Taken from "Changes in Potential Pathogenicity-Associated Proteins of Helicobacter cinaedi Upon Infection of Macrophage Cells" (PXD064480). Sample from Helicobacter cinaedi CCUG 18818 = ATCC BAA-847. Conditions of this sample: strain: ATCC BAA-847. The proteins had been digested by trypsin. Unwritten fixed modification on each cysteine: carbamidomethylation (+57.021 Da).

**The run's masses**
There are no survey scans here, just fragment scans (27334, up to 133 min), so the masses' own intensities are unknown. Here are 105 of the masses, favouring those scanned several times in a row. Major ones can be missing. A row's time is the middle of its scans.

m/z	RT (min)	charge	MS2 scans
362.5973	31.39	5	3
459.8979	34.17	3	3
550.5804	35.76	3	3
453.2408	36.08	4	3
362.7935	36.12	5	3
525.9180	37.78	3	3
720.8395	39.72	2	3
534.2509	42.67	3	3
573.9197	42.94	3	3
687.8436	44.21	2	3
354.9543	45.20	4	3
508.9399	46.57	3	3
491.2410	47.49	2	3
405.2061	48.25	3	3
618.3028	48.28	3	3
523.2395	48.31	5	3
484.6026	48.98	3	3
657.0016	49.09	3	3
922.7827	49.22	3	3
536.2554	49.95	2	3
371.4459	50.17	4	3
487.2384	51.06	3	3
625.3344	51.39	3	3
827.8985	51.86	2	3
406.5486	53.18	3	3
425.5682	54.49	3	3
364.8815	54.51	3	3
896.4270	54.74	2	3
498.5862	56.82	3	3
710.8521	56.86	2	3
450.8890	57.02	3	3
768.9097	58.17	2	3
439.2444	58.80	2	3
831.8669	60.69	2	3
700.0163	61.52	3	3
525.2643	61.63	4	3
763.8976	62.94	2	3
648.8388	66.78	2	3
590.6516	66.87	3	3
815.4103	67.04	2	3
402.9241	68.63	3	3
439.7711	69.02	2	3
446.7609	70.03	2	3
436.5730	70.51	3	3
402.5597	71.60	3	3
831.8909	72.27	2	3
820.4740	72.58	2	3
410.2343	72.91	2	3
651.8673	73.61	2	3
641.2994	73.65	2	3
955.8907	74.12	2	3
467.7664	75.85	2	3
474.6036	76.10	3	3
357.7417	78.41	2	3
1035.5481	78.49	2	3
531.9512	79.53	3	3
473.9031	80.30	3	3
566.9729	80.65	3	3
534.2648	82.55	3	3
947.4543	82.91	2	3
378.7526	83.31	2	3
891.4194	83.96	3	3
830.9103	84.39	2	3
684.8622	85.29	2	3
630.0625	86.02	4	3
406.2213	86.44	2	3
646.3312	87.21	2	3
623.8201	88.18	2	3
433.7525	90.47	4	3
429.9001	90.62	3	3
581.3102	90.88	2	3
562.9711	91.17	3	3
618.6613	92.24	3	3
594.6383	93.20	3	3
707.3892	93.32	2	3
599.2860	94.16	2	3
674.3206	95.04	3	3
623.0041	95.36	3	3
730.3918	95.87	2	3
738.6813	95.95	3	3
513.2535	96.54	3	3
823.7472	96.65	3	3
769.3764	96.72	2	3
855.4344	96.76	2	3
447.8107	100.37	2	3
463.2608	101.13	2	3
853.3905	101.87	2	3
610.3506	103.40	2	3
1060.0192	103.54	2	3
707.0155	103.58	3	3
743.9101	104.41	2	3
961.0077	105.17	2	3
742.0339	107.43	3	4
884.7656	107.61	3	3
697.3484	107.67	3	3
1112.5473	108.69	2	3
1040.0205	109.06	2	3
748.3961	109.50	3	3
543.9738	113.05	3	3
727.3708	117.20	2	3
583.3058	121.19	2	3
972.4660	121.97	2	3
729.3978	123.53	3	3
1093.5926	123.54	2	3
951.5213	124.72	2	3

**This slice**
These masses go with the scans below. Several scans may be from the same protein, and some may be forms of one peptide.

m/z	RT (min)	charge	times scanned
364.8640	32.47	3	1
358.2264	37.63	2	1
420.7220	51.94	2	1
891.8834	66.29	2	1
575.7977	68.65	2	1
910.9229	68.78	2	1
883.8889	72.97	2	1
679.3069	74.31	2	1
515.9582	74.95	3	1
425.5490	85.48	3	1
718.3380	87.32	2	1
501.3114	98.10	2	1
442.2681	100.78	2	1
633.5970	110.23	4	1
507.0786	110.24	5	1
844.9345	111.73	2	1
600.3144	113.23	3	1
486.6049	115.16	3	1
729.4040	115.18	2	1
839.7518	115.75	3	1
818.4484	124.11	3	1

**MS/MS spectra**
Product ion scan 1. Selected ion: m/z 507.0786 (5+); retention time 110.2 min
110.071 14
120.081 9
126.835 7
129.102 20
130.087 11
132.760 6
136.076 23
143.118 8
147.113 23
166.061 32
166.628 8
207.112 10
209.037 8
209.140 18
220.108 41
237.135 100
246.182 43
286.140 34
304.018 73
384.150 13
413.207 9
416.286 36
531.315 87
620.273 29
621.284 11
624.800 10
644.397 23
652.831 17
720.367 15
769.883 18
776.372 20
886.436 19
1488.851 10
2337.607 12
Proposed peptide: VHPGDNVGLGKDHTIYALIDGIVK - 0.90
Peak annotations:
110.07	immonium H
129.10	y1-H2O+
130.09	y1-NH3+
136.08	immonium Y
147.11	y1+
209.14	a2+
237.14	b2+
246.18	y2+
286.14	internal IDG
384.15	internal PGDN
416.29	y4+
531.32	y5+
620.27	b6+
644.40	y6+
776.37	b8+

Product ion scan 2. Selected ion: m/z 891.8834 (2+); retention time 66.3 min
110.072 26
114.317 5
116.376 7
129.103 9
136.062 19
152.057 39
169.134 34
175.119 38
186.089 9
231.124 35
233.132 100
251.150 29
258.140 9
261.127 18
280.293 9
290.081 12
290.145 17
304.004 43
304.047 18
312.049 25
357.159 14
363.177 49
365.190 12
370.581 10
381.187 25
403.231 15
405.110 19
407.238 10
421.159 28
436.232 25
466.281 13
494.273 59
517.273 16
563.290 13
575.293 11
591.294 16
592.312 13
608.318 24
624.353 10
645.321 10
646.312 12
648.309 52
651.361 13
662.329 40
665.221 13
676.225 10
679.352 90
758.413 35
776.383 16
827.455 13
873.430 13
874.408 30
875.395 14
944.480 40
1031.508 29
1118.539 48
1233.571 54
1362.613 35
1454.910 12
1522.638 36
Proposed peptide: M[Oxidation]ICEDSSGELQNLDR - 0.99
Peak annotations:
175.12	y1+
233.13	a2+
261.13	b2+
290.15	y2+
357.16	b3-CH4SO+
403.23	y3+
405.11	internal CED
421.16	b3+
517.27	y4+
645.32	y5+
665.22	b5+
758.41	y6+
944.48	y8+
1031.51	y9+
1118.54	y10+
1233.57	y11+
1362.61	y12+
1522.64	y13+

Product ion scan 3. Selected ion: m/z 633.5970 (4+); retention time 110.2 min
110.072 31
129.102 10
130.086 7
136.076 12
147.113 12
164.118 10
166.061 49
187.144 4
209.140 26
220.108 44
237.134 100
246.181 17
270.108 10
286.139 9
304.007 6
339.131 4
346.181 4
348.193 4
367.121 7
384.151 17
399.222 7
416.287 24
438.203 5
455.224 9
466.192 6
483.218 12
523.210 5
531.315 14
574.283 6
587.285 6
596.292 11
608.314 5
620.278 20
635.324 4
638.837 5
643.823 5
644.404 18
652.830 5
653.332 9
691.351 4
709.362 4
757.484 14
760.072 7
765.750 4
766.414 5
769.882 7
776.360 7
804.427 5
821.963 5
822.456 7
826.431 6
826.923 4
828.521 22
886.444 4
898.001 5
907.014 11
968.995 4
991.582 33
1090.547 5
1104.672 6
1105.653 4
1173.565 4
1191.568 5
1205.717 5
The same neutral mass as scan 1, in a different charge state and at about the same time. Recurring here: that scan's b2+, b6+, y1+, y2+, y4+, y5+ and y6+.
Proposed peptide: VHPGDNVGLGKDHTIYALIDGIVK - 0.99
Peak annotations:
110.07	immonium H
129.10	y1-H2O+
130.09	y1-NH3+
136.08	immonium Y
147.11	y1+
209.14	a2+
237.13	b2+
246.18	y2+
270.11	internal PGD
286.14	internal IDG
348.19	internal IYA
384.15	internal PGDN
399.22	internal LIDG
416.29	y4+
483.22	internal PGDNV
531.32	y5+
620.28	b6+
644.40	y6+
757.48	y7+
765.75	y22+++
821.96	y15++
828.52	y8+
898.00	y17-H2O++
907.01	y17++
991.58	y9+
1104.67	y10+
1205.72	y11+

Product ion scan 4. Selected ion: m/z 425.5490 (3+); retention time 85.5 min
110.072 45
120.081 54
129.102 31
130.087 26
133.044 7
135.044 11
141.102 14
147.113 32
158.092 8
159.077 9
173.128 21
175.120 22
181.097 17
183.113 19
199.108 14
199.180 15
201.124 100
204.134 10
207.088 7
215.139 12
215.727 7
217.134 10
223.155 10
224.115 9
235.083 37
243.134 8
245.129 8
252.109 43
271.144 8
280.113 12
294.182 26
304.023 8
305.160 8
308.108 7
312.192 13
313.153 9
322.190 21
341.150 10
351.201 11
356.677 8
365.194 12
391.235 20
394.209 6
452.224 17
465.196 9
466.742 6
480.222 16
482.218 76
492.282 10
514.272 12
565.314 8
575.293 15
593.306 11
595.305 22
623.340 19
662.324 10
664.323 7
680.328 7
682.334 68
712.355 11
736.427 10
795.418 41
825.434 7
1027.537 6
Proposed peptide: DLNHISICFR - 0.99
Peak annotations:
110.07	immonium H
120.08	immonium F
133.04	immonium C(cam)
158.09	y1-NH3+
175.12	y1+
201.12	a2+
224.12	internal NH-CO
252.11	internal NH
280.11	internal CF-CO
305.16	y2-NH3+
308.11	internal CF
322.19	y2+
365.19	internal LNH
452.22	a4+
465.20	y3-NH3+
466.74	y7++
480.22	b4+
482.22	y3+
565.31	a5+
575.29	b5-H2O+
593.31	b5+
595.31	y4+
662.32	b6-H2O+
664.32	y5-H2O+
680.33	b6+
682.33	y5+
795.42	y6+
Probably mixed in: ASLESAITTLHSHFGK/4 at m/z 425.48, with y1+ 147.11, b2+ 159.08, y2+ 204.13, y3+ 351.20, y6+ 712.36, y7+ 825.43, y9+ 1027.54

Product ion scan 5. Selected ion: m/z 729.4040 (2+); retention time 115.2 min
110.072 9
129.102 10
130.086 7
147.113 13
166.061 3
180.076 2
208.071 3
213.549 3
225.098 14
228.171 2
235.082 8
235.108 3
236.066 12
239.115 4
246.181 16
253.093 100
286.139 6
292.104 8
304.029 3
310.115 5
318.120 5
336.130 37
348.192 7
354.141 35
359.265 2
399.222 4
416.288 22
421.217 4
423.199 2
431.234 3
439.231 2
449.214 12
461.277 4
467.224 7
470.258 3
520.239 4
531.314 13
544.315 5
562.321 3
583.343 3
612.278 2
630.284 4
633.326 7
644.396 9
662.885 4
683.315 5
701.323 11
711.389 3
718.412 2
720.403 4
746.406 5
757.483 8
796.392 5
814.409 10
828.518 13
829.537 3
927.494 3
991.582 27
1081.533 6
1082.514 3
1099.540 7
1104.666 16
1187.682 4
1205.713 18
Against scan 1, the neutral mass is about 1073.56 Da lighter. Shared peaks include scan 1's y1+, y2+, y4+, y5+ and y6+.
Proposed peptide: DHTIYALIDGIVK - 0.99
Peak annotations:
110.07	immonium H
129.10	y1-H2O+
130.09	y1-NH3+
147.11	y1+
225.10	a2+
228.17	y2-H2O+
235.08	b2-H2O+
235.11	internal YA
239.12	internal HT
246.18	y2+
253.09	b2+
286.14	internal IDG
336.13	b3-H2O+
348.19	internal IYA
354.14	b3+
359.27	y3+
399.22	internal LIDG
416.29	y4+
439.23	a4+
449.21	b4-H2O+
461.28	internal IYAL
467.22	b4+
531.31	y5+
612.28	b5-H2O+
630.28	b5+
644.40	y6+
662.89	y12-H2O++
683.32	b6-H2O+
701.32	b6+
720.40	precursor-H2O++
757.48	y7+
796.39	b7-H2O+
814.41	b7+
828.52	y8+
927.49	b8+
991.58	y9+
1081.53	b10-H2O+
1099.54	b10+
1104.67	y10+
1205.71	y11+

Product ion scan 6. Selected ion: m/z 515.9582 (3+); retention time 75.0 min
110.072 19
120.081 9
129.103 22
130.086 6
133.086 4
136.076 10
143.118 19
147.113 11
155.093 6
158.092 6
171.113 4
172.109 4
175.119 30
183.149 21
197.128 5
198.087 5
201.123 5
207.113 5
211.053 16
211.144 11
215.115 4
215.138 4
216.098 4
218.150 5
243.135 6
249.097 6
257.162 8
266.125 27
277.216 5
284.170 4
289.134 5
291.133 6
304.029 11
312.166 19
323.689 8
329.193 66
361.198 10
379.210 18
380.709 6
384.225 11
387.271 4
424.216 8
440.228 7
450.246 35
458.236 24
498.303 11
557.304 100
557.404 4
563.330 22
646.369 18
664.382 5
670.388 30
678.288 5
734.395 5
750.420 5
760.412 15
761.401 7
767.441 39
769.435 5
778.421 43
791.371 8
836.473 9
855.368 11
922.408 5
Proposed peptide: HQIALTNPLVEPGR with an M+1 precursor - 0.99
Peak annotations:
110.07	immonium H
158.09	y1-NH3+
175.12	y1+
183.15	internal PL-CO
197.13	internal LT-H2O
198.09	internal TN-H2O
211.14	internal PL
215.12	y2-NH3+
215.14	internal LT
216.10	internal TN
249.10	b2-NH3+
266.13	b2+
312.17	y3-NH3+
323.69	b6-H2O++
329.19	y3+
361.20	b3-H2O+
379.21	b3+
380.71	b7-H2O++
384.23	y7++
440.23	y4-H2O+
450.25	b4+
458.24	y4+
557.30	y5+
563.33	b5+
646.37	b6-H2O+
664.38	b6+
670.39	y6+
750.42	y7-NH3+
760.41	b7-H2O+
761.40	b7-NH3+
767.44	y7+
778.42	b7+

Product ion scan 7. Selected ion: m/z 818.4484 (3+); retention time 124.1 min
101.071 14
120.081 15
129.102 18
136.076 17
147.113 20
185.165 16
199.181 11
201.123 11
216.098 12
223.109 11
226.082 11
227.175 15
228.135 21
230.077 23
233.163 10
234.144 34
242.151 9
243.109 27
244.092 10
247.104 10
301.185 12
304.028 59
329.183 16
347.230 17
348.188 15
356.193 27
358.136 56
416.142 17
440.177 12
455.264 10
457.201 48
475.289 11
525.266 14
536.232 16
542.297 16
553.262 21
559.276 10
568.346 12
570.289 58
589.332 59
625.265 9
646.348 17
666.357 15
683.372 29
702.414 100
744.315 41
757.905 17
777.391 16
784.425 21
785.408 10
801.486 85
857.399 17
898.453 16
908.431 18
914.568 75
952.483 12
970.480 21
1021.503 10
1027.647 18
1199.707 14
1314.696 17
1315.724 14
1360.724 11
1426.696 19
Proposed peptide: none found
Some peaks fit a peptide that may have been co-isolated: SYGISFSPTPPSVILMMGLQGSGK/3 at m/z 818.75, with y1+ 147.11, y4+ 348.19, y6+ 589.33, y7+ 646.35, y8+ 777.39, y9+ 908.43

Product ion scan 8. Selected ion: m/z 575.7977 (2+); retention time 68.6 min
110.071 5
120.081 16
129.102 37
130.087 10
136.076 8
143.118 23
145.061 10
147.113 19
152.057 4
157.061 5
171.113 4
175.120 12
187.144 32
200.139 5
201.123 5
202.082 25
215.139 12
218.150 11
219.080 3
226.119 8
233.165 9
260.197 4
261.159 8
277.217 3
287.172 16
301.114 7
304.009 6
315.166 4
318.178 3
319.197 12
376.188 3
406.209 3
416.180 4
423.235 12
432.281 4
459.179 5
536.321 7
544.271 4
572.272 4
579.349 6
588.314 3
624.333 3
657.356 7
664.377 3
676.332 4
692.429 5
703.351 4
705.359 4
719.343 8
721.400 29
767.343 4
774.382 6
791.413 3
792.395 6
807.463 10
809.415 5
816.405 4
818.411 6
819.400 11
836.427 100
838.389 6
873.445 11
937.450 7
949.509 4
Proposed peptide: SGGIN[Deamidated]GQITFR - 0.99
Peak annotations:
120.08	immonium F
145.06	b2+
175.12	y1+
202.08	b3+
287.17	a4+
301.11	internal N[Deamidated]GQ
315.17	b4+
406.21	y3-NH3+
423.24	y3+
536.32	y4+
664.38	y5+
721.40	y6+
818.41	y7-H2O+
819.40	y7-NH3+
836.43	y7+
949.51	y8+

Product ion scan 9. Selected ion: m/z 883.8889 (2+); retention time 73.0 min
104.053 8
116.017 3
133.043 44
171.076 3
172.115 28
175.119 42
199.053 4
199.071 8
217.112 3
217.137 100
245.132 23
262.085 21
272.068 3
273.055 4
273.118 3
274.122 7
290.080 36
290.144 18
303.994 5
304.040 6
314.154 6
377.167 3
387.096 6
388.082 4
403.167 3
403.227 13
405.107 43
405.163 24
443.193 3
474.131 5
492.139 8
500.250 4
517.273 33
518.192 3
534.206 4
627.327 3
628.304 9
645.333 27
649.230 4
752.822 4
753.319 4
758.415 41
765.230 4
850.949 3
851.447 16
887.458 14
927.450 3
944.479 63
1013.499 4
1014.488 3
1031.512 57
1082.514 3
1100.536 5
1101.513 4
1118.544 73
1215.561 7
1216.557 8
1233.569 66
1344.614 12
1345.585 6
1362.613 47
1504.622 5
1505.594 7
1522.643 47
Against scan 2, this peptide measures about 15.99 Da lighter. Shared peaks include scan 2's y5+, y6+, y8+, y9+, y10+, y11+, y12+ and y13+. Shifted by that mass: scan 2's b2+ to 245.13, b3+ to 405.16, b5+ to 649.23.
Proposed peptide: MICEDSSGELQNLDR - 0.99
Peak annotations:
104.05	immonium M
133.04	immonium C(cam)
175.12	y1+
217.14	a2+
245.13	b2+
262.09	internal CE-CO
272.07	internal CE-H2O
273.12	y2-NH3+
274.12	internal IC
290.08	internal CE
290.14	y2+
377.17	a3+
387.10	internal CED-H2O
403.17	internal ICE
403.23	y3+
405.11	internal CED
405.16	b3+
492.14	internal CEDS
500.25	y4-NH3+
517.27	y4+
518.19	internal ICED
534.21	b4+
627.33	y5-H2O+
628.30	y5-NH3+
645.33	y5+
649.23	b5+
752.82	y13-H2O++
753.32	y13-NH3++
758.42	y6+
887.46	y7+
927.45	y8-NH3+
944.48	y8+
1013.50	y9-H2O+
1014.49	y9-NH3+
1031.51	y9+
1100.54	y10-H2O+
1101.51	y10-NH3+
1118.54	y10+
1215.56	y11-H2O+
1216.56	y11-H2O+ M+1
1233.57	y11+
1344.61	y12-H2O+
1345.59	y12-NH3+
1362.61	y12+
1504.62	y13-H2O+
1522.64	y13+

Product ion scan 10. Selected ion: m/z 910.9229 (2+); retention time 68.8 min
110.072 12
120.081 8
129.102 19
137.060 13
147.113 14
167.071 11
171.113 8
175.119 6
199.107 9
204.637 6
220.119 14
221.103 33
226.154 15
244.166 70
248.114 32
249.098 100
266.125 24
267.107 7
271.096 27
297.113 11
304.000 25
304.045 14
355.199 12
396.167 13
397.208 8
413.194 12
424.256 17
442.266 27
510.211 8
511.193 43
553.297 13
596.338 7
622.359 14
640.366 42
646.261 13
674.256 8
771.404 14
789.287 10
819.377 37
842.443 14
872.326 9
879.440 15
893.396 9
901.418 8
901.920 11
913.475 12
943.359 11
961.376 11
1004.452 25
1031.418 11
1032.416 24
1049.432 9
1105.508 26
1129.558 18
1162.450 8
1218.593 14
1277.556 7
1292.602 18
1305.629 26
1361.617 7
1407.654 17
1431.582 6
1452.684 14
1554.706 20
Proposed peptide: no reliable match

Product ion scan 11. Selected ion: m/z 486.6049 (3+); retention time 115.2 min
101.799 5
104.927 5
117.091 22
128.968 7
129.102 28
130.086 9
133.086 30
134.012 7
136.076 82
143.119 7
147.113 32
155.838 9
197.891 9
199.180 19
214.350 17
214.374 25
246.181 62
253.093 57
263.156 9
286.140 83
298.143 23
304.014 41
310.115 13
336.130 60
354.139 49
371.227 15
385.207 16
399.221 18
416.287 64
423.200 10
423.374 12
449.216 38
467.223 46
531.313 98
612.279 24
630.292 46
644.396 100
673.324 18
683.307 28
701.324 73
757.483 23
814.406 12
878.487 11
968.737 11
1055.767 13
Same neutral mass as scan 5, at another charge and at about the same time. Recurring here: that scan's b6+, b7+, y1+, y2+, y4+, y5+, y6+ and y7+.
Proposed peptide: DHTIYALIDGIVK - 0.99
Peak annotations:
129.10	y1-H2O+
130.09	y1-NH3+
136.08	immonium Y
147.11	y1+
246.18	y2+
253.09	b2+
286.14	internal IDG
336.13	b3-H2O+
354.14	b3+
385.21	internal DGIV
399.22	internal LIDG
416.29	y4+
449.22	b4-H2O+
467.22	b4+
531.31	y5+
612.28	b5-H2O+
630.29	b5+
644.40	y6+
673.32	a6+
683.31	b6-H2O+
701.32	b6+
757.48	y7+
814.41	b7+

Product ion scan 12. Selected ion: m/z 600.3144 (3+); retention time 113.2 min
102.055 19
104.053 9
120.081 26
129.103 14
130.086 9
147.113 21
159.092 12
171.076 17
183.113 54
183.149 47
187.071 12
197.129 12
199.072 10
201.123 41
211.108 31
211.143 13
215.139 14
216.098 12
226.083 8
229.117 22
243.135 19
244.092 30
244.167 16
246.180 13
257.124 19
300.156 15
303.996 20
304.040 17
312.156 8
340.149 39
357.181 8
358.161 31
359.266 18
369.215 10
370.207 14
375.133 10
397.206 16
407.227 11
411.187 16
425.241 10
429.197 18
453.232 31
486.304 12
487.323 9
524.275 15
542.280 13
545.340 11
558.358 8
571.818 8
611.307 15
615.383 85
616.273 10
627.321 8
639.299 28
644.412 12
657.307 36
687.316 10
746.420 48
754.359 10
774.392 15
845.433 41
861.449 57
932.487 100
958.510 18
Proposed peptide: TTNRPSSTTDFALFIK - 0.40
Peak annotations:
120.08	immonium F
129.10	y1-H2O+
130.09	y1-NH3+
147.11	y1+
571.82	y10++

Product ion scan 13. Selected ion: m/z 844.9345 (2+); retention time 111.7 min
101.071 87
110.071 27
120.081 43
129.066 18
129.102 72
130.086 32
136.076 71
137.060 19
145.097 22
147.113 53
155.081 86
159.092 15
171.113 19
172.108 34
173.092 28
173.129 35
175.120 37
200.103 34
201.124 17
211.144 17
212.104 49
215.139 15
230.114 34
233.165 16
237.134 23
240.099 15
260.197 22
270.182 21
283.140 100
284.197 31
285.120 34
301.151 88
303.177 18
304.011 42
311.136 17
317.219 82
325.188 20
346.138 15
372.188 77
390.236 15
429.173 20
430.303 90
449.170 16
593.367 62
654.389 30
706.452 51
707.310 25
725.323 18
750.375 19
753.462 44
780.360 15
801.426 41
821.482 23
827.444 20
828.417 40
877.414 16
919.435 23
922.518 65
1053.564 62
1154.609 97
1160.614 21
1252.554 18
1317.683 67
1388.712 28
Proposed peptide: ATQAYTMTDLYLGLK - 0.99
Peak annotations:
101.07	immonium Q
129.10	y1-H2O+
130.09	y1-NH3+
136.08	immonium Y
145.10	a2+
147.11	y1+
155.08	b2-H2O+
171.11	internal LG
172.11	internal QA-CO
173.09	b2+
200.10	internal QA
212.10	internal TQ-H2O
230.11	internal TQ
260.20	y2+
283.14	b3-H2O+
284.20	internal LGL
301.15	b3+
317.22	y3+
372.19	b4+
430.30	y4+
449.17	internal TMTD
593.37	y5+
706.45	y6+
750.38	y13-NH3++
821.48	y7+
922.52	y8+
1053.56	y9+
1154.61	y10+
1317.68	y11+
1388.71	y12+

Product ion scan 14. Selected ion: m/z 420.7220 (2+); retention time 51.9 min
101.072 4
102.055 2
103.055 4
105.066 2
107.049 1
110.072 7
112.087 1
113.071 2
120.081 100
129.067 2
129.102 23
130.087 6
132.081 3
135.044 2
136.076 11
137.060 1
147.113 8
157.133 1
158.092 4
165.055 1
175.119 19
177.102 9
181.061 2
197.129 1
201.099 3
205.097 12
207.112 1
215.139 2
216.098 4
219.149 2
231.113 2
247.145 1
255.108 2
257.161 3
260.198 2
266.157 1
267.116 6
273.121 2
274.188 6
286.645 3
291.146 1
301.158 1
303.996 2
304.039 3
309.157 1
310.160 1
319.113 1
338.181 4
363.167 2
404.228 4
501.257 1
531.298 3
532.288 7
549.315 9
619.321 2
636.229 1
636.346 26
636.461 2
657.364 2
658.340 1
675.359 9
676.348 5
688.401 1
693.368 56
Proposed peptide: FGSQFVR - 0.99
Peak annotations:
101.07	immonium Q
112.09	immonium R-NH3
120.08	immonium F
158.09	y1-NH3+
175.12	y1+
177.10	a2+
205.10	b2+
216.10	internal SQ
219.15	internal FV-CO
247.15	internal FV
255.11	internal GSQ-H2O
257.16	y2-NH3+
273.12	internal GSQ
274.19	y2+
310.16	y5-NH3++
338.18	y6-H2O++
363.17	internal SQF
404.23	y3-NH3+
532.29	y4-NH3+
549.32	y4+
619.32	y5-NH3+
636.35	y5+
675.36	y6-H2O+
676.35	y6-NH3+
693.37	y6+

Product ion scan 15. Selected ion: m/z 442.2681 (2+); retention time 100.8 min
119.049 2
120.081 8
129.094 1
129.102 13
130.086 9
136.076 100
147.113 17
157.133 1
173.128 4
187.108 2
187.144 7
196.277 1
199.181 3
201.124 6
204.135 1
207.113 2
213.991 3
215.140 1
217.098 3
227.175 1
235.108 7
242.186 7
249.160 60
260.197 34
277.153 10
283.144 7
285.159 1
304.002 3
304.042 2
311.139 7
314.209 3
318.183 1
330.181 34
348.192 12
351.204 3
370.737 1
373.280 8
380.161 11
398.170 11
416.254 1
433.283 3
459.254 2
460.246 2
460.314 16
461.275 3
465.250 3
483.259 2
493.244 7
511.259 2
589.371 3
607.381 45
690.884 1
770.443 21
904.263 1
Proposed peptide: LYFSILK - 0.99
Peak annotations:
120.08	immonium F
129.10	y1-H2O+
130.09	y1-NH3+
136.08	immonium Y
147.11	y1+
173.13	internal SI-CO
199.18	internal IL-CO
201.12	internal SI
207.11	internal FS-CO
217.10	internal FS-H2O
227.18	internal IL
235.11	internal FS
242.19	y2-H2O+
249.16	a2+
260.20	y2+
277.15	b2+
283.14	internal YF-CO
311.14	internal YF
314.21	internal SIL
330.18	internal FSI-H2O
348.19	internal FSI
373.28	y3+
380.16	internal YFS-H2O
398.17	internal YFS
460.31	y4+
461.28	internal FSIL
483.26	a4+
493.24	b4-H2O+
511.26	b4+
589.37	y5-H2O+
607.38	y5+
770.44	y6+

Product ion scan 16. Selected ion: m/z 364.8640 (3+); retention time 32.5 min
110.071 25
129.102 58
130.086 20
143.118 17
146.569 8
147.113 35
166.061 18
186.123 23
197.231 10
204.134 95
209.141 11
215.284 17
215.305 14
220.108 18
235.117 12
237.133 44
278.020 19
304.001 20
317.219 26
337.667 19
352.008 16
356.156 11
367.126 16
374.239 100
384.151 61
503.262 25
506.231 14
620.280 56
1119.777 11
Relative to scan 1, the neutral mass is about 1438.79 Da lighter. Shared peaks include scan 1's b2+, b6+ and y1+.
Proposed peptide: VHPGDNVGLGK - 0.99
Peak annotations:
110.07	immonium H
129.10	y1-H2O+
130.09	y1-NH3+
147.11	y1+
186.12	y2-H2O+
204.13	y2+
209.14	a2+
235.12	internal HP
237.13	b2+
317.22	y3+
374.24	y4+
384.15	internal PGDN
506.23	b5+
620.28	b6+

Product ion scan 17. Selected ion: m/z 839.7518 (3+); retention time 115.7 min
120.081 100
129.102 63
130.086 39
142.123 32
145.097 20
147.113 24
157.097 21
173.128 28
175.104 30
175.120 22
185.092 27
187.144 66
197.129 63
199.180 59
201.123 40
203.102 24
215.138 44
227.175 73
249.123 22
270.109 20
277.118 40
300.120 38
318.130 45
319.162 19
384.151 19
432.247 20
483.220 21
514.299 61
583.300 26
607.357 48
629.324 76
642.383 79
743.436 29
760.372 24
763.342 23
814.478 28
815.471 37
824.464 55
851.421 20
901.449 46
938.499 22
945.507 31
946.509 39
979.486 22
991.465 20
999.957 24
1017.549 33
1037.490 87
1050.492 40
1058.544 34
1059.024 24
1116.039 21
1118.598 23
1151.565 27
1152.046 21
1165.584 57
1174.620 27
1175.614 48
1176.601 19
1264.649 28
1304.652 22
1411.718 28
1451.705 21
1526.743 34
Proposed peptide: unassigned

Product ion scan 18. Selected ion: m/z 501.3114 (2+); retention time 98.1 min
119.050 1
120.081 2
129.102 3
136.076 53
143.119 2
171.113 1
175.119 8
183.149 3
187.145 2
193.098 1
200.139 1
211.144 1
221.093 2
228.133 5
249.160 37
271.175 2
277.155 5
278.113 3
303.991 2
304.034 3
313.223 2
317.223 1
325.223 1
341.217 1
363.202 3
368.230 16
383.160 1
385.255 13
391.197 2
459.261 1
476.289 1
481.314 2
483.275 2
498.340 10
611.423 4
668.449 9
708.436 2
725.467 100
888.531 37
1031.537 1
Proposed peptide: IYGGLLPLR - 0.99
Peak annotations:
136.08	immonium Y
143.12	internal GL-CO
171.11	internal GL
175.12	y1+
183.15	internal LP-CO
193.10	internal YG-CO
211.14	internal LP
221.09	internal YG
228.13	internal GGL
249.16	a2+
271.18	y2-NH3+
277.16	b2+
278.11	internal YGG
341.22	internal GGLL
363.20	a4+
368.23	y3-NH3+
385.26	y3+
391.20	b4+
481.31	y4-NH3+
498.34	y4+
611.42	y5+
668.45	y6+
708.44	y7-NH3+
725.47	y7+
888.53	y8+

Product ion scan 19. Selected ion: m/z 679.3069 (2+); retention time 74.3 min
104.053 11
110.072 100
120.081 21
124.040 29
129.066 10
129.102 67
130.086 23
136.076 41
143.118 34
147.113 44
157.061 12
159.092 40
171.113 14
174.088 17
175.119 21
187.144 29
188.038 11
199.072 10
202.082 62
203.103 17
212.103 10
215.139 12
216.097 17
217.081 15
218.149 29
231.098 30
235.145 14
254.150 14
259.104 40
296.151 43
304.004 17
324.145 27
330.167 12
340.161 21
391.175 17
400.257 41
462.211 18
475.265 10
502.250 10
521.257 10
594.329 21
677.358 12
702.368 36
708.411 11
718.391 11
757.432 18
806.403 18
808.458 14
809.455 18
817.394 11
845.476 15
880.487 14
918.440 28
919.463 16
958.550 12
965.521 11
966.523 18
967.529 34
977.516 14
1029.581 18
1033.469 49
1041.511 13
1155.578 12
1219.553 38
Proposed peptide: HWDTDIWNNR with an M+1 precursor - 0.99
Peak annotations:
110.07	immonium H
159.09	immonium W
175.12	y1+
296.15	a2+
324.15	b2+
330.17	internal TDI
702.37	y5+
817.39	y6+
918.44	y7+
1033.47	y8+
1219.55	y9+

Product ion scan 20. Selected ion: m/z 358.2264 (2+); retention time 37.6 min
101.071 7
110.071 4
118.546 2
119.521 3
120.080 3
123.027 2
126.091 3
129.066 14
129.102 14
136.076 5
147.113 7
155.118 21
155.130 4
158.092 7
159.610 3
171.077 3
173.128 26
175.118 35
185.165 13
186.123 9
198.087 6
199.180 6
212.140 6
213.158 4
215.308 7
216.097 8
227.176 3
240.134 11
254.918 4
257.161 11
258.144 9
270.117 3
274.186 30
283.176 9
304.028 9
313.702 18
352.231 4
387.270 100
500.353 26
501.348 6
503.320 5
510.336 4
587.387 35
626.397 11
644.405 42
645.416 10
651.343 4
Proposed peptide: AGSIIVR - 0.99
Peak annotations:
101.07	a2+
129.07	b2+
158.09	y1-NH3+
175.12	y1+
185.17	internal IV-CO
198.09	b3-H2O+
199.18	internal II-CO
213.16	internal IV
216.10	b3+
227.18	internal II
240.13	internal GSI-H2O
257.16	y2-NH3+
258.14	internal GSI
274.19	y2+
313.70	y6-H2O++
387.27	y3+
500.35	y4+
587.39	y5+
626.40	y6-H2O+
644.41	y6+

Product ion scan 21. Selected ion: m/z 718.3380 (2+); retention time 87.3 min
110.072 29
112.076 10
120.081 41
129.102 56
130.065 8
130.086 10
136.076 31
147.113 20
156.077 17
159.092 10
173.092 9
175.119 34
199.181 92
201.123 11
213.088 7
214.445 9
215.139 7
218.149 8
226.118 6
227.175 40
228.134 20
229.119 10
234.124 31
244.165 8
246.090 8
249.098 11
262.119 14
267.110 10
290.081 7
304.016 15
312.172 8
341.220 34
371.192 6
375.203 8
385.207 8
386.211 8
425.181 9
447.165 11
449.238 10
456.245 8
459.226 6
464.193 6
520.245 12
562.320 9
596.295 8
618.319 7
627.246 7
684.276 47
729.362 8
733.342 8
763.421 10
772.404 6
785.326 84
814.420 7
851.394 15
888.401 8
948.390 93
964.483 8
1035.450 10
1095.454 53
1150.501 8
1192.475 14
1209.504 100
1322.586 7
Proposed peptide: IINFYTGYCER - 0.99
Peak annotations:
120.08	immonium F
136.08	immonium Y
175.12	y1+
199.18	a2+
227.18	b2+
228.13	internal IN
234.12	internal NF-CO
262.12	internal NF
290.08	internal CE
341.22	b3+
375.20	internal INF
425.18	internal NFY
447.17	y3-NH3+
464.19	y3+
684.28	y5+
785.33	y6+
948.39	y7+
1095.45	y8+
1192.48	y9-NH3+
1209.50	y9+
1322.59	y10+

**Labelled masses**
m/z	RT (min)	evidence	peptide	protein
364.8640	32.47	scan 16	VHPGDNVGLGK	rpmA
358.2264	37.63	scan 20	AGSIIVR	rpmA
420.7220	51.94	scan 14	FGSQFVR	rpmA
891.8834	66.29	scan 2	M[Oxidation]ICEDSSGELQNLDR	Periplasmic protein (A0AAI8MNY5)
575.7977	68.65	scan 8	SGGIN[Deamidated]GQITFR	TonB-dependent receptor (A0AAI8MKT9)
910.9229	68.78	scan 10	no label	-
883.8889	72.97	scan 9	MICEDSSGELQNLDR	Periplasmic protein (A0AAI8MNY5)
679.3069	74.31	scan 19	HWDTDIWNNR with an M+1 precursor	TonB-dependent receptor (A0AAI8MKT9)
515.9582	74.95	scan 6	HQIALTNPLVEPGR with an M+1 precursor	TonB-dependent receptor (A0AAI8MKT9)
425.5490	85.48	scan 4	DLNHISICFR	Periplasmic protein (A0AAI8MNY5)
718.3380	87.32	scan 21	IINFYTGYCER	Periplasmic protein (A0AAI8MNY5)
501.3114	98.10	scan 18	IYGGLLPLR	Periplasmic protein (A0AAI8MNY5)
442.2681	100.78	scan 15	LYFSILK	Periplasmic protein (A0AAI8MNY5)
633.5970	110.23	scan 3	VHPGDNVGLGKDHTIYALIDGIVK	rpmA
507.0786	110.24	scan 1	VHPGDNVGLGKDHTIYALIDGIVK	rpmA
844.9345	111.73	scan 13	ATQAYTMTDLYLGLK	TonB-dependent receptor (A0AAI8MKT9)
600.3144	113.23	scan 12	TTNRPSSTTDFALFIK (only a guess)	TonB-dependent receptor (A0AAI8MKT9), if the peptide is right
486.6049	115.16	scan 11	DHTIYALIDGIVK	rpmA
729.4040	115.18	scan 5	DHTIYALIDGIVK	rpmA
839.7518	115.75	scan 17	no label	-
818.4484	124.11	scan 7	no label	-

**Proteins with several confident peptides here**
- Scans 1, 3, 5, 11, 14, 16 and 20: 5 peptides of Large ribosomal subunit protein bL27 (rpmA, A0AAI8QGT6). These scans cover residues 26-39 and 45-68 of its 85 residues.
- Scans 2, 4, 9, 15, 18 and 21: 5 peptides of Periplasmic protein (HCBAA847_1486, A0AAI8MNY5). These scans cover residues 42-56, 61-67, 168-176, 204-214 and 234-243 of its 274 residues.
- Scans 6, 8, 13 and 19: 4 peptides of TonB-dependent receptor (HCBAA847_0229, A0AAI8MKT9). These scans cover residues 94-104, 319-328, 650-664 and 700-713 of its 723 residues. Scan 12 may belong here too.